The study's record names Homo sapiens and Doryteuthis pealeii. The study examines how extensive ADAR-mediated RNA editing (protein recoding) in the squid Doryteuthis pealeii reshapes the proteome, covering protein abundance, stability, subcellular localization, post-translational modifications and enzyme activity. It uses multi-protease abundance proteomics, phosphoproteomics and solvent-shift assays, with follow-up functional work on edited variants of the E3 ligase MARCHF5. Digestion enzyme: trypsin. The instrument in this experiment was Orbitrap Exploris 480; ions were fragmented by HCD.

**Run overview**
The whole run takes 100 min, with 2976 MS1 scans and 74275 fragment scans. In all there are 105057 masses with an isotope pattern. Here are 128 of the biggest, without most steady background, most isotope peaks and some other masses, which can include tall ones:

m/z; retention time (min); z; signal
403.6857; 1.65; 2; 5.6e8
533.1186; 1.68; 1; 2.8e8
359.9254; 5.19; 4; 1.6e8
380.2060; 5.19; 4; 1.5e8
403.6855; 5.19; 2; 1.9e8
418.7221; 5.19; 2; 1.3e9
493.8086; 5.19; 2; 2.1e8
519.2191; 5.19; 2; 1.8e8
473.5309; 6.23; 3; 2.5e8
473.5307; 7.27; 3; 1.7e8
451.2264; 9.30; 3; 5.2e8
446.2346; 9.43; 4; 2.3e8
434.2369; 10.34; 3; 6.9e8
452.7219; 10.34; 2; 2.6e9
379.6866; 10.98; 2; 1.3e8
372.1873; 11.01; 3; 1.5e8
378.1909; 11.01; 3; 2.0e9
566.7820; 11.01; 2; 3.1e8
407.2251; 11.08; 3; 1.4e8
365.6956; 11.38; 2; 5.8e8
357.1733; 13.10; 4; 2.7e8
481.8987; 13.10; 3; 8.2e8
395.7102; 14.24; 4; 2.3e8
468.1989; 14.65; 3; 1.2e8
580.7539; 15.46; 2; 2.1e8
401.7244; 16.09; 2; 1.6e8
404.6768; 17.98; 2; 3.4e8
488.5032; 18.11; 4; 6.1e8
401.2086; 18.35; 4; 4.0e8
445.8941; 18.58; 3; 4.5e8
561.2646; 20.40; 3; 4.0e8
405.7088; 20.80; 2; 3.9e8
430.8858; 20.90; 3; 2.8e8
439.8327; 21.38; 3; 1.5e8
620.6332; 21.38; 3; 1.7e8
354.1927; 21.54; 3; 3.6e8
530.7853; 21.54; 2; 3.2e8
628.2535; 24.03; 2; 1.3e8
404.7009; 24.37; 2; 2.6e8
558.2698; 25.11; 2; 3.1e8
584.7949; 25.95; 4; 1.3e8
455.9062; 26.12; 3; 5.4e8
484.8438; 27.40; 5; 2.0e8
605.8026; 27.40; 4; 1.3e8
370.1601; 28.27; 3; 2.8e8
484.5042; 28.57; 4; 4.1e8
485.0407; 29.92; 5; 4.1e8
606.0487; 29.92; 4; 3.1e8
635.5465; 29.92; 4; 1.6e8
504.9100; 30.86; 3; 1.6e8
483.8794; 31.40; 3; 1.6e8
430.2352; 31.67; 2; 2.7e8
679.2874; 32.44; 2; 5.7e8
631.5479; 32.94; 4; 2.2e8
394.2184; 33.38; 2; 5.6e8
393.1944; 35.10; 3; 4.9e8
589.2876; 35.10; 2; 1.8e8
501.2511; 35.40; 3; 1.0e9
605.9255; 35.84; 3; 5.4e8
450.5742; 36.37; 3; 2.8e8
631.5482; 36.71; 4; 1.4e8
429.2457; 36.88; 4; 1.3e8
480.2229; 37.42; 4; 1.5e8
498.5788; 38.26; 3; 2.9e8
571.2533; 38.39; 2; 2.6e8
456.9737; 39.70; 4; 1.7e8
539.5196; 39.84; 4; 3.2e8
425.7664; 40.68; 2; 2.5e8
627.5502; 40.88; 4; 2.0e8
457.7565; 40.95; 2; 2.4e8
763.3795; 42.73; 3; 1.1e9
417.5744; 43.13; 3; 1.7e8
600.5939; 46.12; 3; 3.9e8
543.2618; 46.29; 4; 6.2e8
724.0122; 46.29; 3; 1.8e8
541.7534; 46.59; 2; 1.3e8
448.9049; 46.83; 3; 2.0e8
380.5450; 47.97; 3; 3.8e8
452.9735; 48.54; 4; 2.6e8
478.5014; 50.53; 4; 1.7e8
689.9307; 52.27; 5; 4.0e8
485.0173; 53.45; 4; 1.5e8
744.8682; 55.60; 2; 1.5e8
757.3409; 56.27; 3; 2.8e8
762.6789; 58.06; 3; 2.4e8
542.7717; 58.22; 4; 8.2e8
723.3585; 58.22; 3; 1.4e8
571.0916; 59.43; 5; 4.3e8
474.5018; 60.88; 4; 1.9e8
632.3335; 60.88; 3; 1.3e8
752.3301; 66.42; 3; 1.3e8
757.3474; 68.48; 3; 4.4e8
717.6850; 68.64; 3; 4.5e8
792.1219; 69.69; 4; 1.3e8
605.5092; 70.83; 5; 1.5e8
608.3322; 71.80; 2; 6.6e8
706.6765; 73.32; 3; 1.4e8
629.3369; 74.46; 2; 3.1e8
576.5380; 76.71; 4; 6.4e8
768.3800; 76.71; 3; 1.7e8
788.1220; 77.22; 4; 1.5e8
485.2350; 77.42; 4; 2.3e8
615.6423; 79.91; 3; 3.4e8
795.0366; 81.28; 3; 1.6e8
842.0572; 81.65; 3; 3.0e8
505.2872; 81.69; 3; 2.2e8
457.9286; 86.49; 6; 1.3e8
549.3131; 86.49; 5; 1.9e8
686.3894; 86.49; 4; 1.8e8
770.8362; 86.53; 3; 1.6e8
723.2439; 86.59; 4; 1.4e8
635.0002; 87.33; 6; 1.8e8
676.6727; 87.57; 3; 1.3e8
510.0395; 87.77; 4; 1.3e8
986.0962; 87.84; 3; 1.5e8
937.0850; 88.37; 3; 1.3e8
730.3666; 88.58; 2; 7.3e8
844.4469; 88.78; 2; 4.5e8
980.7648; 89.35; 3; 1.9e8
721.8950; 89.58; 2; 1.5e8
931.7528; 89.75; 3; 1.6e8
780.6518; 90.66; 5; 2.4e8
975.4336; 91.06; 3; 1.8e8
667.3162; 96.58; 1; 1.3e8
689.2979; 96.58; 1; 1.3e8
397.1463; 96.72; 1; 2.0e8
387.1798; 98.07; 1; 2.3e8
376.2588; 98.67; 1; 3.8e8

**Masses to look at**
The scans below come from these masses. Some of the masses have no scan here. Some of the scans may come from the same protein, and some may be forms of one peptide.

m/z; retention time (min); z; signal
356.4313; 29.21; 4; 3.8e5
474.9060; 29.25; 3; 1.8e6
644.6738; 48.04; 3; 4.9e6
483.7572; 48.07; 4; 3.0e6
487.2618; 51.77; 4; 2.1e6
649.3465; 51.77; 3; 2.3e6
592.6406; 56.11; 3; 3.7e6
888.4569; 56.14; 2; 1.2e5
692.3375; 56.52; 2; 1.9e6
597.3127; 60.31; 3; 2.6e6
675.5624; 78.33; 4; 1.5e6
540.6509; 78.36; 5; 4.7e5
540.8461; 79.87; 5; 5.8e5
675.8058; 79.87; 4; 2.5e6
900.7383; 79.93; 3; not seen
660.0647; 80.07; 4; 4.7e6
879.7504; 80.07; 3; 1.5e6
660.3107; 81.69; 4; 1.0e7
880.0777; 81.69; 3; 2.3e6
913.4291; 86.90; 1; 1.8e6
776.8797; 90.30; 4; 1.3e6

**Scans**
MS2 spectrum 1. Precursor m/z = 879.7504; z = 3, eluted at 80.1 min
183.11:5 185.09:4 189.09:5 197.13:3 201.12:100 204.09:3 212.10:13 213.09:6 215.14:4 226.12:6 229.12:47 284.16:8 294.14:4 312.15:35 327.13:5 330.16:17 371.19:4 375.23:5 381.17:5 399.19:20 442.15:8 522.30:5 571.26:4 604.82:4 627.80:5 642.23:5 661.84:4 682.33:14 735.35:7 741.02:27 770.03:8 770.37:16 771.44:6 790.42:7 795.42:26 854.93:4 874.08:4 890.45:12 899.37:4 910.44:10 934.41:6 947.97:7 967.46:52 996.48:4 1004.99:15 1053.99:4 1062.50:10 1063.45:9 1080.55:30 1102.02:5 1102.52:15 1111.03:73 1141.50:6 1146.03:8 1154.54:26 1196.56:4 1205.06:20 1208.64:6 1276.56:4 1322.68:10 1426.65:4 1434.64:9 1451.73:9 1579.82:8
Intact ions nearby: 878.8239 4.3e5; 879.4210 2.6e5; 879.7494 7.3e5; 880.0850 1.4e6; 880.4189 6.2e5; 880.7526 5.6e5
Labelled peaks:
* 375.23 = y3
* 522.30 = y4
* 682.33 = y5
* 795.42 = y6
* 910.44 = y7
* 967.46 = y8
* 1080.55 = y9
* 1208.64 = y10
* 604.82 = y10(2+)
* 1322.68 = y11
* 661.84 = y11(2+)
* 1451.73 = y12
* 1579.82 = y13
* 790.42 = y13(2+)
* 854.93 = y14(2+)
* 890.45 = y15(2+)
* 947.97 = y16(2+)
* 1004.99 = y17(2+)
* 1062.50 = y18(2+)
* 1111.03 = y19(2+)
* 1154.54 = y20(2+)
* 770.03 = y20(3+)
* 1205.06 = y21(2+)
* 229.12 = b2
* 330.16 = b3
* 996.48 = y17-NH3(2+)
* 1053.99 = y18-NH3(2+)
* 1102.02 = y19-H2O(2+)
* 1102.52 = y19-NH3(2+)
* 1146.03 = y20-NH3(2+)
* 1196.56 = y21-NH3(2+)
* 312.15 = b3-H2O
* 399.19 = b4-H2O
* 201.12 = a2
* 874.08 = prec-NH3(3+)
* 185.09 = internal SP
* 189.09 = internal TS
* 197.13 = internal LT-H2O
* 213.09 = internal PD
* 215.14 = internal LT
* 327.13 = internal PDN
* 442.15 = internal PDND
* 642.23 = internal PDNDAE
* 770.37 = y20(3+) 13C
Match: DLTSPDNDAEKENKLGDIC[Carbamidomethyl]FSLR
Estimated confidence: near certain, 99%
Other candidates: none

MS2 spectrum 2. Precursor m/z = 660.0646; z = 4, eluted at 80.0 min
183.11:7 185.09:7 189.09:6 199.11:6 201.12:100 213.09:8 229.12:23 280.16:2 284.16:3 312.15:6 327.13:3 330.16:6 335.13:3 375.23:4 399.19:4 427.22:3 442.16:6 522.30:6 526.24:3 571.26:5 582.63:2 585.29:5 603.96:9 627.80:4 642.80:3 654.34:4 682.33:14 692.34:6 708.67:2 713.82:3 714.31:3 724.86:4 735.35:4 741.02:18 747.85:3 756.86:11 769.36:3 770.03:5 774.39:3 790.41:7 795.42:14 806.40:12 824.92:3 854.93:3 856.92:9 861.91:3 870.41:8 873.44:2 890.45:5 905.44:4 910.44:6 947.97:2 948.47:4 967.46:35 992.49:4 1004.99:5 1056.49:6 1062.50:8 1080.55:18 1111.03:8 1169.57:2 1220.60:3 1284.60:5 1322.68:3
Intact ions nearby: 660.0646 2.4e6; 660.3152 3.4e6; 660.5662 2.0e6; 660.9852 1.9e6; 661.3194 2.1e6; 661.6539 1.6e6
Same neutral mass as scan 1, at another charge and at about the same time. The peaks in common include that scan's y13(2+), y14(2+), y15(2+), y16(2+), y17(2+), y18(2+), y19(2+) and y20(3+).
Labelled peaks:
* 375.23 = y3
* 522.30 = y4
* 682.33 = y5
* 795.42 = y6
* 910.44 = y7
* 967.46 = y8
* 1080.55 = y9
* 1322.68 = y11
* 790.41 = y13(2+)
* 854.93 = y14(2+)
* 890.45 = y15(2+)
* 947.97 = y16(2+)
* 1004.99 = y17(2+)
* 1062.50 = y18(2+)
* 708.67 = y18(3+)
* 1111.03 = y19(2+)
* 741.02 = y19(3+)
* 770.03 = y20(3+)
* 229.12 = b2
* 330.16 = b3
* 312.15 = b3-H2O
* 399.19 = b4-H2O
* 201.12 = a2
* 185.09 = internal SP
* 189.09 = internal TS
* 213.09 = internal PD
* 327.13 = internal PDN
* 442.16 = internal PDND
* 948.47 = y16(2+) 13C
Match: DLTSPDNDAEKENKLGDIC[Carbamidomethyl]FSLR
Estimated confidence: near certain, 99%
Other candidates: none
Apparently also in the isolation window: GNPTVEVDLWTDKGM[Oxidation]FR, 3+, precursor 660.99. Ions: y4 526.24, y5 654.34, y6 769.36, y7 870.41, y8 1056.49, y9 1169.57, y10 1284.60

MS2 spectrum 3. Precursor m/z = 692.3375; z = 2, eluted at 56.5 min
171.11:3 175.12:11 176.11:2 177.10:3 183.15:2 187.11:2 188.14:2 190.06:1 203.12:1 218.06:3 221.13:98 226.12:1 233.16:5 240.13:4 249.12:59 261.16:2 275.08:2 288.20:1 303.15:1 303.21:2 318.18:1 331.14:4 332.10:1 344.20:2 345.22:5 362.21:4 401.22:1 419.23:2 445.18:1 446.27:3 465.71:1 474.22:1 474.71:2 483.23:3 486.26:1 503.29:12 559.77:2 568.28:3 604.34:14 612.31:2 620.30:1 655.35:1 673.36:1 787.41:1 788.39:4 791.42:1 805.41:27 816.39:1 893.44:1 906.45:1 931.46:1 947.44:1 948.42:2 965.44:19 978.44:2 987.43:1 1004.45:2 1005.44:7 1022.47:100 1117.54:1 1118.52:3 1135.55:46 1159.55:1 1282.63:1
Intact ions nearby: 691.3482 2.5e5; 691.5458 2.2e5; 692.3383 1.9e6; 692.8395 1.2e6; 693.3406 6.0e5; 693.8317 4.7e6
Labelled peaks:
* 175.12 = y1
* 288.20 = y2
* 345.22 = y3
* 446.27 = y4
* 503.29 = y5
* 604.34 = y6
* 805.41 = y8
* 965.44 = y9
* 483.23 = y9(2+)
* 1022.47 = y10
* 1135.55 = y11
* 568.28 = y11(2+)
* 1282.63 = y12
* 249.12 = b2
* 362.21 = b3
* 419.23 = b4
* 486.26 = y5-NH3
* 673.36 = y7-H2O
* 787.41 = y8-H2O
* 788.39 = y8-NH3
* 947.44 = y9-H2O
* 948.42 = y9-NH3
* 474.22 = y9-H2O(2+)
* 474.71 = y9-NH3(2+)
* 1004.45 = y10-H2O
* 1005.44 = y10-NH3
* 1117.54 = y11-H2O
* 1118.52 = y11-NH3
* 559.77 = y11-NH3(2+)
* 344.20 = b3-H2O
* 401.22 = b4-H2O
* 221.13 = a2
* 171.11 = internal LG
* 190.06 = internal GC[Carbamidomethyl]-CO
* 218.06 = internal GC[Carbamidomethyl]
* 233.16 = internal FL-CO
* 261.16 = internal FL
* 275.08 = internal C[Carbamidomethyl]N
* 318.18 = internal FLG
* 331.14 = internal LGC[Carbamidomethyl]
* 332.10 = internal GC[Carbamidomethyl]N
* 445.18 = internal LGC[Carbamidomethyl]N
Match: TFLGC[Carbamidomethyl]NSTGTGLR
Estimated confidence: near certain, 99%
Other candidates: none

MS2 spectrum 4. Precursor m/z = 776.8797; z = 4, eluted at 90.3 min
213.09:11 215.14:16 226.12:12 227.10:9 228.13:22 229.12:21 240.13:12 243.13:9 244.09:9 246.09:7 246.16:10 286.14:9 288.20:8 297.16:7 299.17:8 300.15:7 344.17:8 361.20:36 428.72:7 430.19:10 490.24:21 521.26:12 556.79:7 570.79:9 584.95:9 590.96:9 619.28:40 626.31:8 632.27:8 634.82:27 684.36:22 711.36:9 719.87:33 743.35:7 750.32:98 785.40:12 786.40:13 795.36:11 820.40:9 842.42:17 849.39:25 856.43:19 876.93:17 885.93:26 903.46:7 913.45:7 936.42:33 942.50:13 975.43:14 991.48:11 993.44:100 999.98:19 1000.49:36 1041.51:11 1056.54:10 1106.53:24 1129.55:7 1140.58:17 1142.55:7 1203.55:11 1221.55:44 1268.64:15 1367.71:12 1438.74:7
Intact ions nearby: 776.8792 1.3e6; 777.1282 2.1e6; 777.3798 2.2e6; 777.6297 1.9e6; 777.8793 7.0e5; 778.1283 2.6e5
Labelled peaks:
* 361.20 = y2
* 490.24 = y3
* 619.28 = y4
* 750.32 = y5
* 849.39 = y6
* 936.42 = y7
* 993.44 = y8
* 1106.53 = y9
* 1221.55 = y10
* 743.35 = b6
* 856.43 = b7
* 428.72 = b7(2+)
* 913.45 = b8
* 1041.51 = b9
* 521.26 = b9(2+)
* 1140.58 = b10
* 570.79 = b10(2+)
* 1268.64 = b11
* 634.82 = b11(2+)
* 1367.71 = b12
* 684.36 = b12(2+)
* 1438.74 = b13
* 719.87 = b13(2+)
* 785.40 = b14(2+)
* 842.42 = b15(2+)
* 885.93 = b16(2+)
* 590.96 = b16(3+)
* 999.98 = b18(2+)
* 1056.54 = b19(2+)
* 344.17 = y2-NH3
* 975.43 = y8-H2O
* 1203.55 = y10-H2O
* 626.31 = b11-NH3(2+)
* 711.36 = b13-NH3(2+)
* 876.93 = b16-H2O(2+)
* 991.48 = b18-NH3(2+)
* 228.13 = internal QV
* 229.12 = internal ID
* 244.09 = internal DQ
* 246.09 = internal MN
* 286.14 = internal DLG
* 299.17 = internal QIG
* 430.19 = internal NSID
* 1000.49 = b18(2+) 13C
Match: FSKHDQIGQVQVAMNSIDLGSVMEEWR
Estimated confidence: near certain, 99%
Other candidates: none

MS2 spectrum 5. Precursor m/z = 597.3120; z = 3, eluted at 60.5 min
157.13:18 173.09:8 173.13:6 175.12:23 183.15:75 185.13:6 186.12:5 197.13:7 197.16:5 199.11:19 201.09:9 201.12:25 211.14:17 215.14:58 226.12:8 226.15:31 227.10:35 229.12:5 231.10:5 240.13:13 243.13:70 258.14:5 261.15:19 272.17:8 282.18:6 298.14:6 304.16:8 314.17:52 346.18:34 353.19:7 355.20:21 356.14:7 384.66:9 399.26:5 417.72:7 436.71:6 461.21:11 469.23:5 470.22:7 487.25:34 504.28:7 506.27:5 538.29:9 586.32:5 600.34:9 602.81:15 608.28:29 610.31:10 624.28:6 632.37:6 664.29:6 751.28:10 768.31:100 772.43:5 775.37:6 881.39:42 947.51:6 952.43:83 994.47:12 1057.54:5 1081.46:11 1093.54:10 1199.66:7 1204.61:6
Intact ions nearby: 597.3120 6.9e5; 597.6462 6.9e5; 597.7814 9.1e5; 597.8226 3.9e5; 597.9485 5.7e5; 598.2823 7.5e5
Labelled peaks:
* 261.15 = y2
* 487.25 = y4
* 586.32 = y5
* 211.14 = b2
* 282.18 = b3
* 417.72 = b7(2+)
* 947.51 = b8
* 538.29 = b9(2+)
* 1204.61 = b10
* 602.81 = b10(2+)
* 470.22 = y4-NH3
* 183.15 = a2
Match: PIAQWHTLQEVPEKN
Estimated confidence: near certain, 98%
Other candidates: none

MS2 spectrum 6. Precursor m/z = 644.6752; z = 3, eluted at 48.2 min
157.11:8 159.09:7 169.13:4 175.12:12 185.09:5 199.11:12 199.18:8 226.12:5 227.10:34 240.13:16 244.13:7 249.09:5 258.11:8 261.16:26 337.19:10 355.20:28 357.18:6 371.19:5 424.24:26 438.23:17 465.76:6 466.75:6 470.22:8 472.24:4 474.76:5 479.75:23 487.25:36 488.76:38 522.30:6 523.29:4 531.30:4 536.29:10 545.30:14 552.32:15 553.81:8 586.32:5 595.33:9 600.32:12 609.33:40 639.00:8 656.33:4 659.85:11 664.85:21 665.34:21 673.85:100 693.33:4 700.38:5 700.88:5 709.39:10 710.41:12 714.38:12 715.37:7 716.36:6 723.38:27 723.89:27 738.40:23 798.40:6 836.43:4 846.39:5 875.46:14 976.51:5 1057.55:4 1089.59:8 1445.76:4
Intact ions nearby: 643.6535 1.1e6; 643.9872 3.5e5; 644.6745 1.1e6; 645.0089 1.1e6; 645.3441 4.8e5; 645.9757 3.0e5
Labelled peaks:
* 261.16 = y2
* 487.25 = y4
* 244.13 = y4(2+)
* 586.32 = y5
* 1057.55 = y9
* 552.32 = b5
* 738.40 = b6
* 875.46 = b7
* 438.23 = b7(2+)
* 976.51 = b8
* 488.76 = b8(2+)
* 1089.59 = b9
* 545.30 = b9(2+)
* 609.33 = b10(2+)
* 673.85 = b11(2+)
* 1445.76 = b12
* 723.38 = b12(2+)
* 836.43 = b14(2+)
* 470.22 = y4-NH3
* 479.75 = b8-H2O(2+)
* 536.29 = b9-H2O(2+)
* 600.32 = b10-H2O(2+)
* 664.85 = b11-H2O(2+)
* 665.34 = b11-NH3(2+)
* 714.38 = b12-H2O(2+)
* 710.41 = a6
* 639.00 = prec-NH3(3+)
* 199.11 = internal PE-CO
* 227.10 = internal PE
* 258.11 = internal QE
* 337.19 = internal PEK-H2O
* 355.20 = internal PEK
* 357.18 = internal QEV
* 371.19 = internal LQE
* 472.24 = internal TLQE
* 159.09 = immonium W
* 723.89 = b12(2+) 13C
Match: RPVAQWHTLQEVPEKN
Estimated confidence: near certain, 99%
Other candidates: none

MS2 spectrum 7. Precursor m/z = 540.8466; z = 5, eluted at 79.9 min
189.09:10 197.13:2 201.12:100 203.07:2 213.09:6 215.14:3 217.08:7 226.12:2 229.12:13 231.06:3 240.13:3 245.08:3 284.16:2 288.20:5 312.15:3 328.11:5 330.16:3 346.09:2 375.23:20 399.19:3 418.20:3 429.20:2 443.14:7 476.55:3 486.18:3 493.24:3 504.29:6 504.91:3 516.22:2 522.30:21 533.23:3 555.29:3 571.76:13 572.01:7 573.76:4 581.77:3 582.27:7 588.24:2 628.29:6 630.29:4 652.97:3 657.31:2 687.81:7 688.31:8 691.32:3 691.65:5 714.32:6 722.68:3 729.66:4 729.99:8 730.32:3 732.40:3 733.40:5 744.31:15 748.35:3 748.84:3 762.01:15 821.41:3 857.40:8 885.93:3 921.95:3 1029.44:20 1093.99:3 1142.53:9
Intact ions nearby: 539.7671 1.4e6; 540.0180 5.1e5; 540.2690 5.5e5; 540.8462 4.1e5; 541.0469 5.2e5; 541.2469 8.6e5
Labelled peaks:
* 288.20 = y2
* 375.23 = y3
* 522.30 = y4
* 857.40 = y6
* 429.20 = y6(2+)
* 1029.44 = y8
* 1142.53 = y9
* 821.41 = y13(2+)
* 885.93 = y14(2+)
* 691.32 = y17(3+)
* 1093.99 = y18(2+)
* 729.66 = y18(3+)
* 762.01 = y19(3+)
* 229.12 = b2
* 330.16 = b3
* 652.97 = b18(3+)
* 504.29 = y4-H2O
* 748.35 = y12-H2O(2+)
* 748.84 = y12-NH3(2+)
* 312.15 = b3-H2O
* 399.19 = b4-H2O
* 201.12 = a2
* 189.09 = internal TS
* 197.13 = internal LT-H2O
* 203.07 = internal DD-CO
* 213.09 = internal PD
* 215.14 = internal LT
* 231.06 = internal DD
* 328.11 = internal PDD
* 346.09 = internal DDD
* 443.14 = internal PDDD
* 691.65 = y17(3+) 13C
* 729.99 = y18(3+) 13C
Match: DLTSPDDDAEKENKLGDIC[Cysteinyl]FSLR
Estimated confidence: very likely, 90%
Other candidates: none

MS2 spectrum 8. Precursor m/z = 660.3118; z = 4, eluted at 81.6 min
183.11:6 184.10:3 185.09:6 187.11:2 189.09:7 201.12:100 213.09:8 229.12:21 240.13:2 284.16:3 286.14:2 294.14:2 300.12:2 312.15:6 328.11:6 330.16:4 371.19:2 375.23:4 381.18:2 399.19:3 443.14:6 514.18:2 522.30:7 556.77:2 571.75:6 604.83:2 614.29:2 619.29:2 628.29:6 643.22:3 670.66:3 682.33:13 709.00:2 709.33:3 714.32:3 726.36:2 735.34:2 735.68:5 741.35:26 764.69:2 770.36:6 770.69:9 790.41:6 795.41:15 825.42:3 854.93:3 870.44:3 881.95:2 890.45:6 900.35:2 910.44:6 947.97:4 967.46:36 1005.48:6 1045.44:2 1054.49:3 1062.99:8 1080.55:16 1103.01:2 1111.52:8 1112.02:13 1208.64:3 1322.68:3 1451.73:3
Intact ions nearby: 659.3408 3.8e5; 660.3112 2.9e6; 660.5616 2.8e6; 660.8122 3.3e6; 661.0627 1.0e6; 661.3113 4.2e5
Relative to scan 7, this peptide measures about 61.98 Da lighter. The peaks in common include scan 7's b2, b3, y3 and y4. Shifted by that mass, divided by the ion's charge: that scan's y6 to 795.41, y8 to 967.46, y9 to 1080.55, y13(2+) to 790.41, y14(2+) to 854.93.
Labelled peaks:
* 375.23 = y3
* 522.30 = y4
* 682.33 = y5
* 795.41 = y6
* 910.44 = y7
* 967.46 = y8
* 1080.55 = y9
* 1208.64 = y10
* 604.83 = y10(2+)
* 1322.68 = y11
* 1451.73 = y12
* 726.36 = y12(2+)
* 790.41 = y13(2+)
* 854.93 = y14(2+)
* 890.45 = y15(2+)
* 947.97 = y16(2+)
* 1005.48 = y17(2+)
* 670.66 = y17(3+)
* 1062.99 = y18(2+)
* 709.00 = y18(3+)
* 1111.52 = y19(2+)
* 741.35 = y19(3+)
* 770.36 = y20(3+)
* 229.12 = b2
* 330.16 = b3
* 1054.49 = y18-NH3(2+)
* 1103.01 = y19-NH3(2+)
* 312.15 = b3-H2O
* 399.19 = b4-H2O
* 201.12 = a2
* 185.09 = internal SP
* 189.09 = internal TS
* 213.09 = internal PD
* 286.14 = internal TSP
* 300.12 = internal SPD
* 328.11 = internal PDD
* 443.14 = internal PDDD
* 514.18 = internal PDDDA
* 643.22 = internal PDDDAE
* 709.33 = y18(3+) 13C
* 770.69 = y20(3+) 13C
* 1112.02 = y19(2+) 13C
Match: DLTSPDDDAEKENKLGDIC[Carbamidomethyl]FSLR
Estimated confidence: near certain, 99%
Other candidates: none

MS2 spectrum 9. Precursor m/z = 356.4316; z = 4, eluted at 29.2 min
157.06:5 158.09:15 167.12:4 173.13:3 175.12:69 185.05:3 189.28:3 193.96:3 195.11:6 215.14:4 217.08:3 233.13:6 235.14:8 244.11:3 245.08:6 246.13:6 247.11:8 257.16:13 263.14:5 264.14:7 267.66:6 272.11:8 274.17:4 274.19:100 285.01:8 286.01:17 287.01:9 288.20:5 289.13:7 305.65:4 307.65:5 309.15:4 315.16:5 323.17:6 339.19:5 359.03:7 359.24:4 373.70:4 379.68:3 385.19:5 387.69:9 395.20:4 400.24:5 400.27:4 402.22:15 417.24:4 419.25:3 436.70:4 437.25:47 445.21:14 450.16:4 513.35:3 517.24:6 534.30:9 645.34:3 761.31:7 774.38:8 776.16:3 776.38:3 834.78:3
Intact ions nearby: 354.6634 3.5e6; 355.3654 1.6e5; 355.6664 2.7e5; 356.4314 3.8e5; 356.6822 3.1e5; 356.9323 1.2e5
Labelled peaks:
* 175.12 = y1
* 274.19 = y2
* 437.25 = y3
* 534.30 = y4
* 267.66 = y4(2+)
* 289.13 = b2
* 402.22 = b3
* 323.17 = b5(2+)
* 774.38 = b6
* 387.69 = b6(2+)
* 445.21 = b7(2+)
* 158.09 = y1-NH3
* 257.16 = y2-NH3
* 272.11 = b2-NH3
* 385.19 = b3-NH3
* 436.70 = b7-NH3(2+)
* 217.08 = internal DE-CO
* 235.14 = internal YV-CO
* 245.08 = internal DE
* 263.14 = internal YV
Match: KC[Carbamidomethyl]LKDEDPYVR
Estimated confidence: near certain, 99%
Other candidates: none

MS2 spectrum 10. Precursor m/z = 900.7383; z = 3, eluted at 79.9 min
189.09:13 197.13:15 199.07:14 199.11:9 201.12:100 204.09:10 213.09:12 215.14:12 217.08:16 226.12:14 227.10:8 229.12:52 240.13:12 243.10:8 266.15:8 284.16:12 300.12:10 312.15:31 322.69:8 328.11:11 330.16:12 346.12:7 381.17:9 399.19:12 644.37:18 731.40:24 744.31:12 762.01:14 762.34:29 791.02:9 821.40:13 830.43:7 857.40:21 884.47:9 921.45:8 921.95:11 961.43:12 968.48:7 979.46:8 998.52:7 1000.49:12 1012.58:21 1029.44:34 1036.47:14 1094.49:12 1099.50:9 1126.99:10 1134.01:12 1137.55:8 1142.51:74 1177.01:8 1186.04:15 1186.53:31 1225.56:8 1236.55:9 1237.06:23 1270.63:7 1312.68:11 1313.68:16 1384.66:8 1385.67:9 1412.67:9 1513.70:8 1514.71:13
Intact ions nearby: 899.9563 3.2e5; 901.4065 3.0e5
The same neutral mass as scan 7, in a different charge state and at about the same time. Recurring here: scan 7's b2, b3, y6, y8, y9 and y13(2+).
Labelled peaks:
* 857.40 = y6
* 1029.44 = y8
* 1142.51 = y9
* 1270.63 = y10
* 1384.66 = y11
* 1513.70 = y12
* 821.40 = y13(2+)
* 921.45 = y15(2+)
* 1036.47 = y17(2+)
* 1186.04 = y20(2+)
* 791.02 = y20(3+)
* 1236.55 = y21(2+)
* 229.12 = b2
* 330.16 = b3
* 744.31 = b7
* 1134.01 = y19-NH3(2+)
* 1177.01 = y20-H2O(2+)
* 312.15 = b3-H2O
* 399.19 = b4-H2O
* 201.12 = a2
* 189.09 = internal TS
* 197.13 = internal LT-H2O
* 213.09 = internal PD
* 215.14 = internal LT
* 300.12 = internal SPD
* 328.11 = internal PDD
* 921.95 = y15(2+) 13C
* 1186.53 = y20(2+) 13C
* 1237.06 = y21(2+) 13C
* 1385.67 = y11 13C
* 1514.71 = y12 13C
Match: DLTSPDDDAEKENKLGDIC[Cysteinyl]FSLR
Estimated confidence: very likely, 85%
Other candidates: anything else (long shot, 15%)

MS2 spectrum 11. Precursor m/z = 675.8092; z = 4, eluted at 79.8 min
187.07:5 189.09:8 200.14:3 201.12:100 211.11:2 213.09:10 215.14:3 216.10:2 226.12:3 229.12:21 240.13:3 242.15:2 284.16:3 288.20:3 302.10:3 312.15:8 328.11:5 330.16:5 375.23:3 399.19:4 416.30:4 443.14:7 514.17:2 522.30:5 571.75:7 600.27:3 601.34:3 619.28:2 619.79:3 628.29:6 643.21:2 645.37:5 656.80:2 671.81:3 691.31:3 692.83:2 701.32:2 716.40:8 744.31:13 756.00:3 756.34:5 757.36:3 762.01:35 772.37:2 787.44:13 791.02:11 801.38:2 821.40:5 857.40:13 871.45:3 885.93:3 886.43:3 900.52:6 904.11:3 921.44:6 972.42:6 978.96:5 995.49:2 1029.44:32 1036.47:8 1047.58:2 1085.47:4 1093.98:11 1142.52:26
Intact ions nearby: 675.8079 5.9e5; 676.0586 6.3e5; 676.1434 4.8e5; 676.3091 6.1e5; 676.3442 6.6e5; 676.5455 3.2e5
Same neutral mass as scan 7, at another charge and at about the same time. The peaks in common include that scan's y6, y8, y9, y13(2+), y14(2+), y17(3+), y18(2+) and y19(3+).
Labelled peaks:
* 288.20 = y2
* 375.23 = y3
* 522.30 = y4
* 857.40 = y6
* 972.42 = y7
* 1029.44 = y8
* 1142.52 = y9
* 692.83 = y11(2+)
* 757.36 = y12(2+)
* 821.40 = y13(2+)
* 885.93 = y14(2+)
* 921.44 = y15(2+)
* 1036.47 = y17(2+)
* 691.31 = y17(3+)
* 1093.98 = y18(2+)
* 762.01 = y19(3+)
* 791.02 = y20(3+)
* 229.12 = b2
* 330.16 = b3
* 1085.47 = y18-NH3(2+)
* 211.11 = b2-H2O
* 312.15 = b3-H2O
* 399.19 = b4-H2O
* 201.12 = a2
* 187.07 = internal DA
* 189.09 = internal TS
* 213.09 = internal PD
* 215.14 = internal LT
* 302.10 = internal DDA
* 328.11 = internal PDD
* 443.14 = internal PDDD
* 514.17 = internal PDDDA
* 886.43 = y14(2+) 13C
Match: DLTSPDDDAEKENKLGDIC[Cysteinyl]FSLR
Estimated confidence: very likely, 90%
Other candidates: none

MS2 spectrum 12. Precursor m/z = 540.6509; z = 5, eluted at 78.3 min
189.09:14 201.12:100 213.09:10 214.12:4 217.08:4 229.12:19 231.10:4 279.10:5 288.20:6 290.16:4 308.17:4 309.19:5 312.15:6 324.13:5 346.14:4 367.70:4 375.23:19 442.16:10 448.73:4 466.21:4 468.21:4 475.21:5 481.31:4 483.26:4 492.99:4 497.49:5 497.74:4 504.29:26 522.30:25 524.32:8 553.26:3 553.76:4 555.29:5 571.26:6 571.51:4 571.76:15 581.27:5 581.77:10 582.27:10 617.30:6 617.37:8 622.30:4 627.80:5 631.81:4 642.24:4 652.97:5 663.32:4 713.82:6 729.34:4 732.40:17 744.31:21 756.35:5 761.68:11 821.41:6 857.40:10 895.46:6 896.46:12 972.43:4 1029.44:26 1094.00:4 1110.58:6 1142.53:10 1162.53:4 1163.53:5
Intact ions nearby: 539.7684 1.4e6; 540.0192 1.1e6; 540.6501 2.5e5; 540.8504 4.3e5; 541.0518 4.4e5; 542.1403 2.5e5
Compared with scan 1, this peptide measures about 61.99 Da heavier. The peaks in common include scan 1's b2, y3 and y4. Shifted by that mass: scan 1's y5 to 744.31, y6 to 857.40, y7 to 972.43, y8 to 1029.44, y9 to 1142.53.
Labelled peaks:
* 288.20 = y2
* 375.23 = y3
* 522.30 = y4
* 744.31 = y5
* 857.40 = y6
* 972.43 = y7
* 1029.44 = y8
* 1142.53 = y9
* 571.76 = y9(2+)
* 821.41 = y13(2+)
* 652.97 = y16(3+)
* 729.34 = y18(3+)
* 761.68 = y19(3+)
* 229.12 = b2
* 504.29 = y4-H2O
* 312.15 = b3-H2O
* 201.12 = a2
* 189.09 = internal TS
* 213.09 = internal PD
* 442.16 = internal PDND
* 642.24 = internal PDNDAE
Match: DLTSPDNDAEKENKLGDIC[Cysteinyl]FSLR
Estimated confidence: very likely, 90%
Other candidates: none

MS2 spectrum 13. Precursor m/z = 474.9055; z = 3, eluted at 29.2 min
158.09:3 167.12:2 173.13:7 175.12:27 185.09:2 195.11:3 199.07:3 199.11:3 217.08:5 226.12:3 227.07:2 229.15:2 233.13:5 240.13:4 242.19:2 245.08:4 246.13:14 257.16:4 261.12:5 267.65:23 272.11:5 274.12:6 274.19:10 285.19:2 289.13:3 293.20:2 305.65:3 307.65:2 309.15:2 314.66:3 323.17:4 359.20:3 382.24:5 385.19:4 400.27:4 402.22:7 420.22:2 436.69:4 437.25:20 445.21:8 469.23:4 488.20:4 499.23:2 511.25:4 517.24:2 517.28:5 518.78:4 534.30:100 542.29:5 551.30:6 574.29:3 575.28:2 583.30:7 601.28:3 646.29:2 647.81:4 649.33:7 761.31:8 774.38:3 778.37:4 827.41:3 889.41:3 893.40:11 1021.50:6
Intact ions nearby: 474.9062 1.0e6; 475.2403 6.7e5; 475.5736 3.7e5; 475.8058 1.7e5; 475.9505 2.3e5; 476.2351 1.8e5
The same neutral mass as scan 9, in a different charge state and at about the same time. Shared peaks include that scan's b5(2+), b6, b7(2+), y1, y2, y3, y4 and y4(2+).
Labelled peaks:
* 175.12 = y1
* 274.19 = y2
* 437.25 = y3
* 534.30 = y4
* 267.65 = y4(2+)
* 649.33 = y5
* 778.37 = y6
* 893.40 = y7
* 1021.50 = y8
* 511.25 = y8(2+)
* 647.81 = y10(2+)
* 289.13 = b2
* 402.22 = b3
* 323.17 = b5(2+)
* 774.38 = b6
* 889.41 = b7
* 445.21 = b7(2+)
* 158.09 = y1-NH3
* 257.16 = y2-NH3
* 420.22 = y3-NH3
* 272.11 = b2-NH3
* 385.19 = b3-NH3
* 314.66 = b5-NH3(2+)
* 436.69 = b7-NH3(2+)
* 469.23 = prec-NH3(3+)
* 217.08 = internal DE-CO
* 227.07 = internal DE-H2O
* 233.13 = internal PY-CO
* 242.19 = internal LK
* 245.08 = internal DE
* 246.13 = internal C[Carbamidomethyl]L-CO
* 261.12 = internal PY
* 274.12 = internal C[Carbamidomethyl]L
* 488.20 = internal KDED
* 517.24 = internal C[Carbamidomethyl]LKD
Match: KC[Carbamidomethyl]LKDEDPYVR
Estimated confidence: near certain, 99%
Other candidates: none

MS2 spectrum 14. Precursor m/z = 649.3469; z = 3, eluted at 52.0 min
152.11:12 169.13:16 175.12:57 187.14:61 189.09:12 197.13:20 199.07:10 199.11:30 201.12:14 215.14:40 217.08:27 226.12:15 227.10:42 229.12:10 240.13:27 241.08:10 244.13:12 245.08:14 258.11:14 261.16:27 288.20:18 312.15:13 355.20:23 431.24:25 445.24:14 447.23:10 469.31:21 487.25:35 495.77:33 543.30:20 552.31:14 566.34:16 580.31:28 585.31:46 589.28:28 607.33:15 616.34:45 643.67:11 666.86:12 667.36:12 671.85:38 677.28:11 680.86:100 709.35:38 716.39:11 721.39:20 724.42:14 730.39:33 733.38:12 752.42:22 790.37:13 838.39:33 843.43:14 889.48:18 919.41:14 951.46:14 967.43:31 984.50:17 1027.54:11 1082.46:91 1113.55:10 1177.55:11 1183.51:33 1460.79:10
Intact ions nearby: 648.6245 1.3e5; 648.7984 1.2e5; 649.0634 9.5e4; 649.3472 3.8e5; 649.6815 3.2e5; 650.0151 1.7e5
Compared with scan 5, this peptide measures about 156.10 Da heavier. Recurring here: that scan's y2 and y4. Shifted by that mass, divided by the ion's charge: scan 5's b7(2+) to 495.77 (b8(2+) here), b9(2+) to 616.34 (b10(2+) here), b10(2+) to 680.86 (b11(2+) here).
Labelled peaks:
* 261.16 = y2
* 487.25 = y4
* 244.13 = y4(2+)
* 843.43 = y7
* 566.34 = b5
* 752.42 = b6
* 889.48 = b7
* 445.24 = b7(2+)
* 495.77 = b8(2+)
* 552.31 = b9(2+)
* 616.34 = b10(2+)
* 680.86 = b11(2+)
* 730.39 = b12(2+)
* 175.12 = b3-H2O(2+)
* 543.30 = b9-H2O(2+)
* 607.33 = b10-H2O(2+)
* 671.85 = b11-H2O(2+)
* 721.39 = b12-H2O(2+)
* 724.42 = a6
* 643.67 = prec-NH3(3+)
* 355.20 = internal PEK
* 733.38 = internal PIAQWH
Match: RPIAQWHTLQEVPEKN
Estimated confidence: near certain, 99%
Other candidates: none

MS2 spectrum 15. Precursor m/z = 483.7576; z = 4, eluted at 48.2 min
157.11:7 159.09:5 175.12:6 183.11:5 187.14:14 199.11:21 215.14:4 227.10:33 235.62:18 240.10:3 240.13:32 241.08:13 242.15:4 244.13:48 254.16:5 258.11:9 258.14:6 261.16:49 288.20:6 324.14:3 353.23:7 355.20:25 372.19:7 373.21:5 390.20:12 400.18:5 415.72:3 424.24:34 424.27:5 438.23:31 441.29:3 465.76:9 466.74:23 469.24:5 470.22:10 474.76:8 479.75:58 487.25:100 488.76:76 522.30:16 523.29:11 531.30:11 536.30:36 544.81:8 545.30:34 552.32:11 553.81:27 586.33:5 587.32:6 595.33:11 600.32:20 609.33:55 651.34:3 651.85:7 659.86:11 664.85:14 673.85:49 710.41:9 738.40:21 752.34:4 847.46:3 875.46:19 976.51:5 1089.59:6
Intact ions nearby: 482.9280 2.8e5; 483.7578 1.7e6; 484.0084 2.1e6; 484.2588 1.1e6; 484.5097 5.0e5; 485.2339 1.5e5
The same neutral mass as scan 6, in a different charge state and at about the same time. Shared peaks include scan 6's b8(2+), b9, b9(2+), b10(2+), b11(2+), y2, y4 and y4(2+).
Labelled peaks:
* 261.16 = y2
* 390.20 = y3
* 487.25 = y4
* 244.13 = y4(2+)
* 254.16 = b2
* 353.23 = b3
* 424.27 = b4
* 552.32 = b5
* 738.40 = b6
* 875.46 = b7
* 438.23 = b7(2+)
* 976.51 = b8
* 488.76 = b8(2+)
* 1089.59 = b9
* 545.30 = b9(2+)
* 609.33 = b10(2+)
* 673.85 = b11(2+)
* 372.19 = y3-H2O
* 469.24 = y4-H2O
* 470.22 = y4-NH3
* 235.62 = y4-NH3(2+)
* 479.75 = b8-H2O(2+)
* 536.30 = b9-H2O(2+)
* 600.32 = b10-H2O(2+)
* 664.85 = b11-H2O(2+)
* 710.41 = a6
* 847.46 = a7
* 187.14 = internal TL-CO
* 199.11 = internal PE-CO
* 215.14 = internal TL
* 227.10 = internal PE
* 240.10 = internal QE-H2O
* 240.13 = internal EK-H2O
* 242.15 = internal LQ
* 258.11 = internal QE
* 258.14 = internal EK
* 324.14 = internal WH
* 355.20 = internal PEK
* 159.09 = immonium W
Match: RPVAQWHTLQEVPEKN
Estimated confidence: near certain, 99%
Other candidates: none

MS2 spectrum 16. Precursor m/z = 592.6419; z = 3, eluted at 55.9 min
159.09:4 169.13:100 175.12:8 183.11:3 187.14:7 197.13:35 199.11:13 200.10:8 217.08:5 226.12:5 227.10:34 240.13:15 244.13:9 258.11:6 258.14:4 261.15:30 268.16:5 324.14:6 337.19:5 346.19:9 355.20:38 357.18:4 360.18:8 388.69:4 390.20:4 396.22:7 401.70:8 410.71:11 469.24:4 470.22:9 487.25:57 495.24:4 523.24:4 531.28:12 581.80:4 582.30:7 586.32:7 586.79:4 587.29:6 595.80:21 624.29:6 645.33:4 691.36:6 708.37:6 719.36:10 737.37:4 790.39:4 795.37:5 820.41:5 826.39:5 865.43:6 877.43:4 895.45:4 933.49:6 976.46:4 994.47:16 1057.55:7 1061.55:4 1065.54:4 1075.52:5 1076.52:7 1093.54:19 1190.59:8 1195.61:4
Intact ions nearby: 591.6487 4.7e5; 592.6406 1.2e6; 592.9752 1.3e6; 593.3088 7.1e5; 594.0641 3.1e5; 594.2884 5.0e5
Relative to scan 15, this peptide measures about 156.10 Da lighter. Recurring here: that scan's y2, y3, y4 and y4(2+). Moved by the same mass: that scan's b3 to 197.13 (b2 here), b4 to 268.16 (b3 here), b5 to 396.22 (b4 here), b6 to 582.30 (b5 here), b7 to 719.36 (b6 here).
Labelled peaks:
* 261.15 = y2
* 390.20 = y3
* 487.25 = y4
* 244.13 = y4(2+)
* 586.32 = y5
* 1057.55 = y9
* 790.39 = y13(2+)
* 197.13 = b2
* 268.16 = b3
* 396.22 = b4
* 582.30 = b5
* 719.36 = b6
* 360.18 = b6(2+)
* 820.41 = b7
* 410.71 = b7(2+)
* 933.49 = b8
* 1061.55 = b9
* 531.28 = b9(2+)
* 1190.59 = b10
* 595.80 = b10(2+)
* 645.33 = b11(2+)
* 469.24 = y4-H2O
* 470.22 = y4-NH3
* 826.39 = y7-NH3
* 401.70 = b7-H2O(2+)
* 586.79 = b10-H2O(2+)
* 587.29 = b10-NH3(2+)
* 169.13 = a2
* 691.36 = a6
* 199.11 = internal PE-CO
* 200.10 = internal AQ
* 227.10 = internal PE
* 240.13 = internal EK-H2O
* 258.11 = internal QE
* 258.14 = internal EK
* 324.14 = internal WH
* 337.19 = internal PEK-H2O
* 355.20 = internal PEK
* 357.18 = internal QEV
* 523.24 = internal AQWH
* 159.09 = immonium W
Match: PVAQWHTLQEVPEKN
Estimated confidence: near certain, 99%
Other candidates: none

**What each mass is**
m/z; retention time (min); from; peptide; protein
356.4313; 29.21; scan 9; KC[Carbamidomethyl]LKDEDPYVR; AP1B1 (or a close relative)
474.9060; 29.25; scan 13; KC[Carbamidomethyl]LKDEDPYVR; AP1B1 (or a close relative)
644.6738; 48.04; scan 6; RPVAQWHTLQEVPEKN; Synaptotagmin (Q25393)
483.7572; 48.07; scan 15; RPVAQWHTLQEVPEKN; Synaptotagmin (Q25393)
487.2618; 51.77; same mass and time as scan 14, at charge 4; RPIAQWHTLQEVPEKN; a variant or close relative of Synaptotagmin (Q25393)
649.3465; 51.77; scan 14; RPIAQWHTLQEVPEKN; a variant or close relative of Synaptotagmin (Q25393)
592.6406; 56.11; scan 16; PVAQWHTLQEVPEKN; Synaptotagmin (Q25393)
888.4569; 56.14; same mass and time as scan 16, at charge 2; PVAQWHTLQEVPEKN; Synaptotagmin (Q25393)
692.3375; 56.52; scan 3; TFLGC[Carbamidomethyl]NSTGTGLR; Synaptotagmin (Q25393)
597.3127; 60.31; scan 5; PIAQWHTLQEVPEKN; a variant or close relative of Synaptotagmin (Q25393)
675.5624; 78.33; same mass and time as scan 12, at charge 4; DLTSPDNDAEKENKLGDIC[Cysteinyl]FSLR; Synaptotagmin (Q25393)
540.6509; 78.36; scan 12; DLTSPDNDAEKENKLGDIC[Cysteinyl]FSLR; Synaptotagmin (Q25393)
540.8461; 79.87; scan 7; DLTSPDDDAEKENKLGDIC[Cysteinyl]FSLR; Synaptotagmin (Q25393) (or a close relative)
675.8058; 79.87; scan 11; DLTSPDDDAEKENKLGDIC[Cysteinyl]FSLR; Synaptotagmin (Q25393) (or a close relative)
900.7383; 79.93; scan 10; DLTSPDDDAEKENKLGDIC[Cysteinyl]FSLR; Synaptotagmin (Q25393) (or a close relative)
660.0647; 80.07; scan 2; DLTSPDNDAEKENKLGDIC[Carbamidomethyl]FSLR; Synaptotagmin (Q25393)
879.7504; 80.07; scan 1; DLTSPDNDAEKENKLGDIC[Carbamidomethyl]FSLR; Synaptotagmin (Q25393)
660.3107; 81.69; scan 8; DLTSPDDDAEKENKLGDIC[Carbamidomethyl]FSLR; Synaptotagmin (Q25393) (or a close relative)
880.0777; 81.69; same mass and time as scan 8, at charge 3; DLTSPDDDAEKENKLGDIC[Carbamidomethyl]FSLR; Synaptotagmin (Q25393) (or a close relative)
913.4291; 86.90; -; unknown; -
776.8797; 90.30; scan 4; FSKHDQIGQVQVAMNSIDLGSVMEEWR; Synaptotagmin (Q25393)

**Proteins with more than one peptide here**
- Scans 1, 2, 3, 4, 5, 6, 7, 8, 10, 11, 12, 14, 15 and 16: 8 peptides of Synaptotagmin (Q25393, Doryteuthis pealeii) or of its close relatives.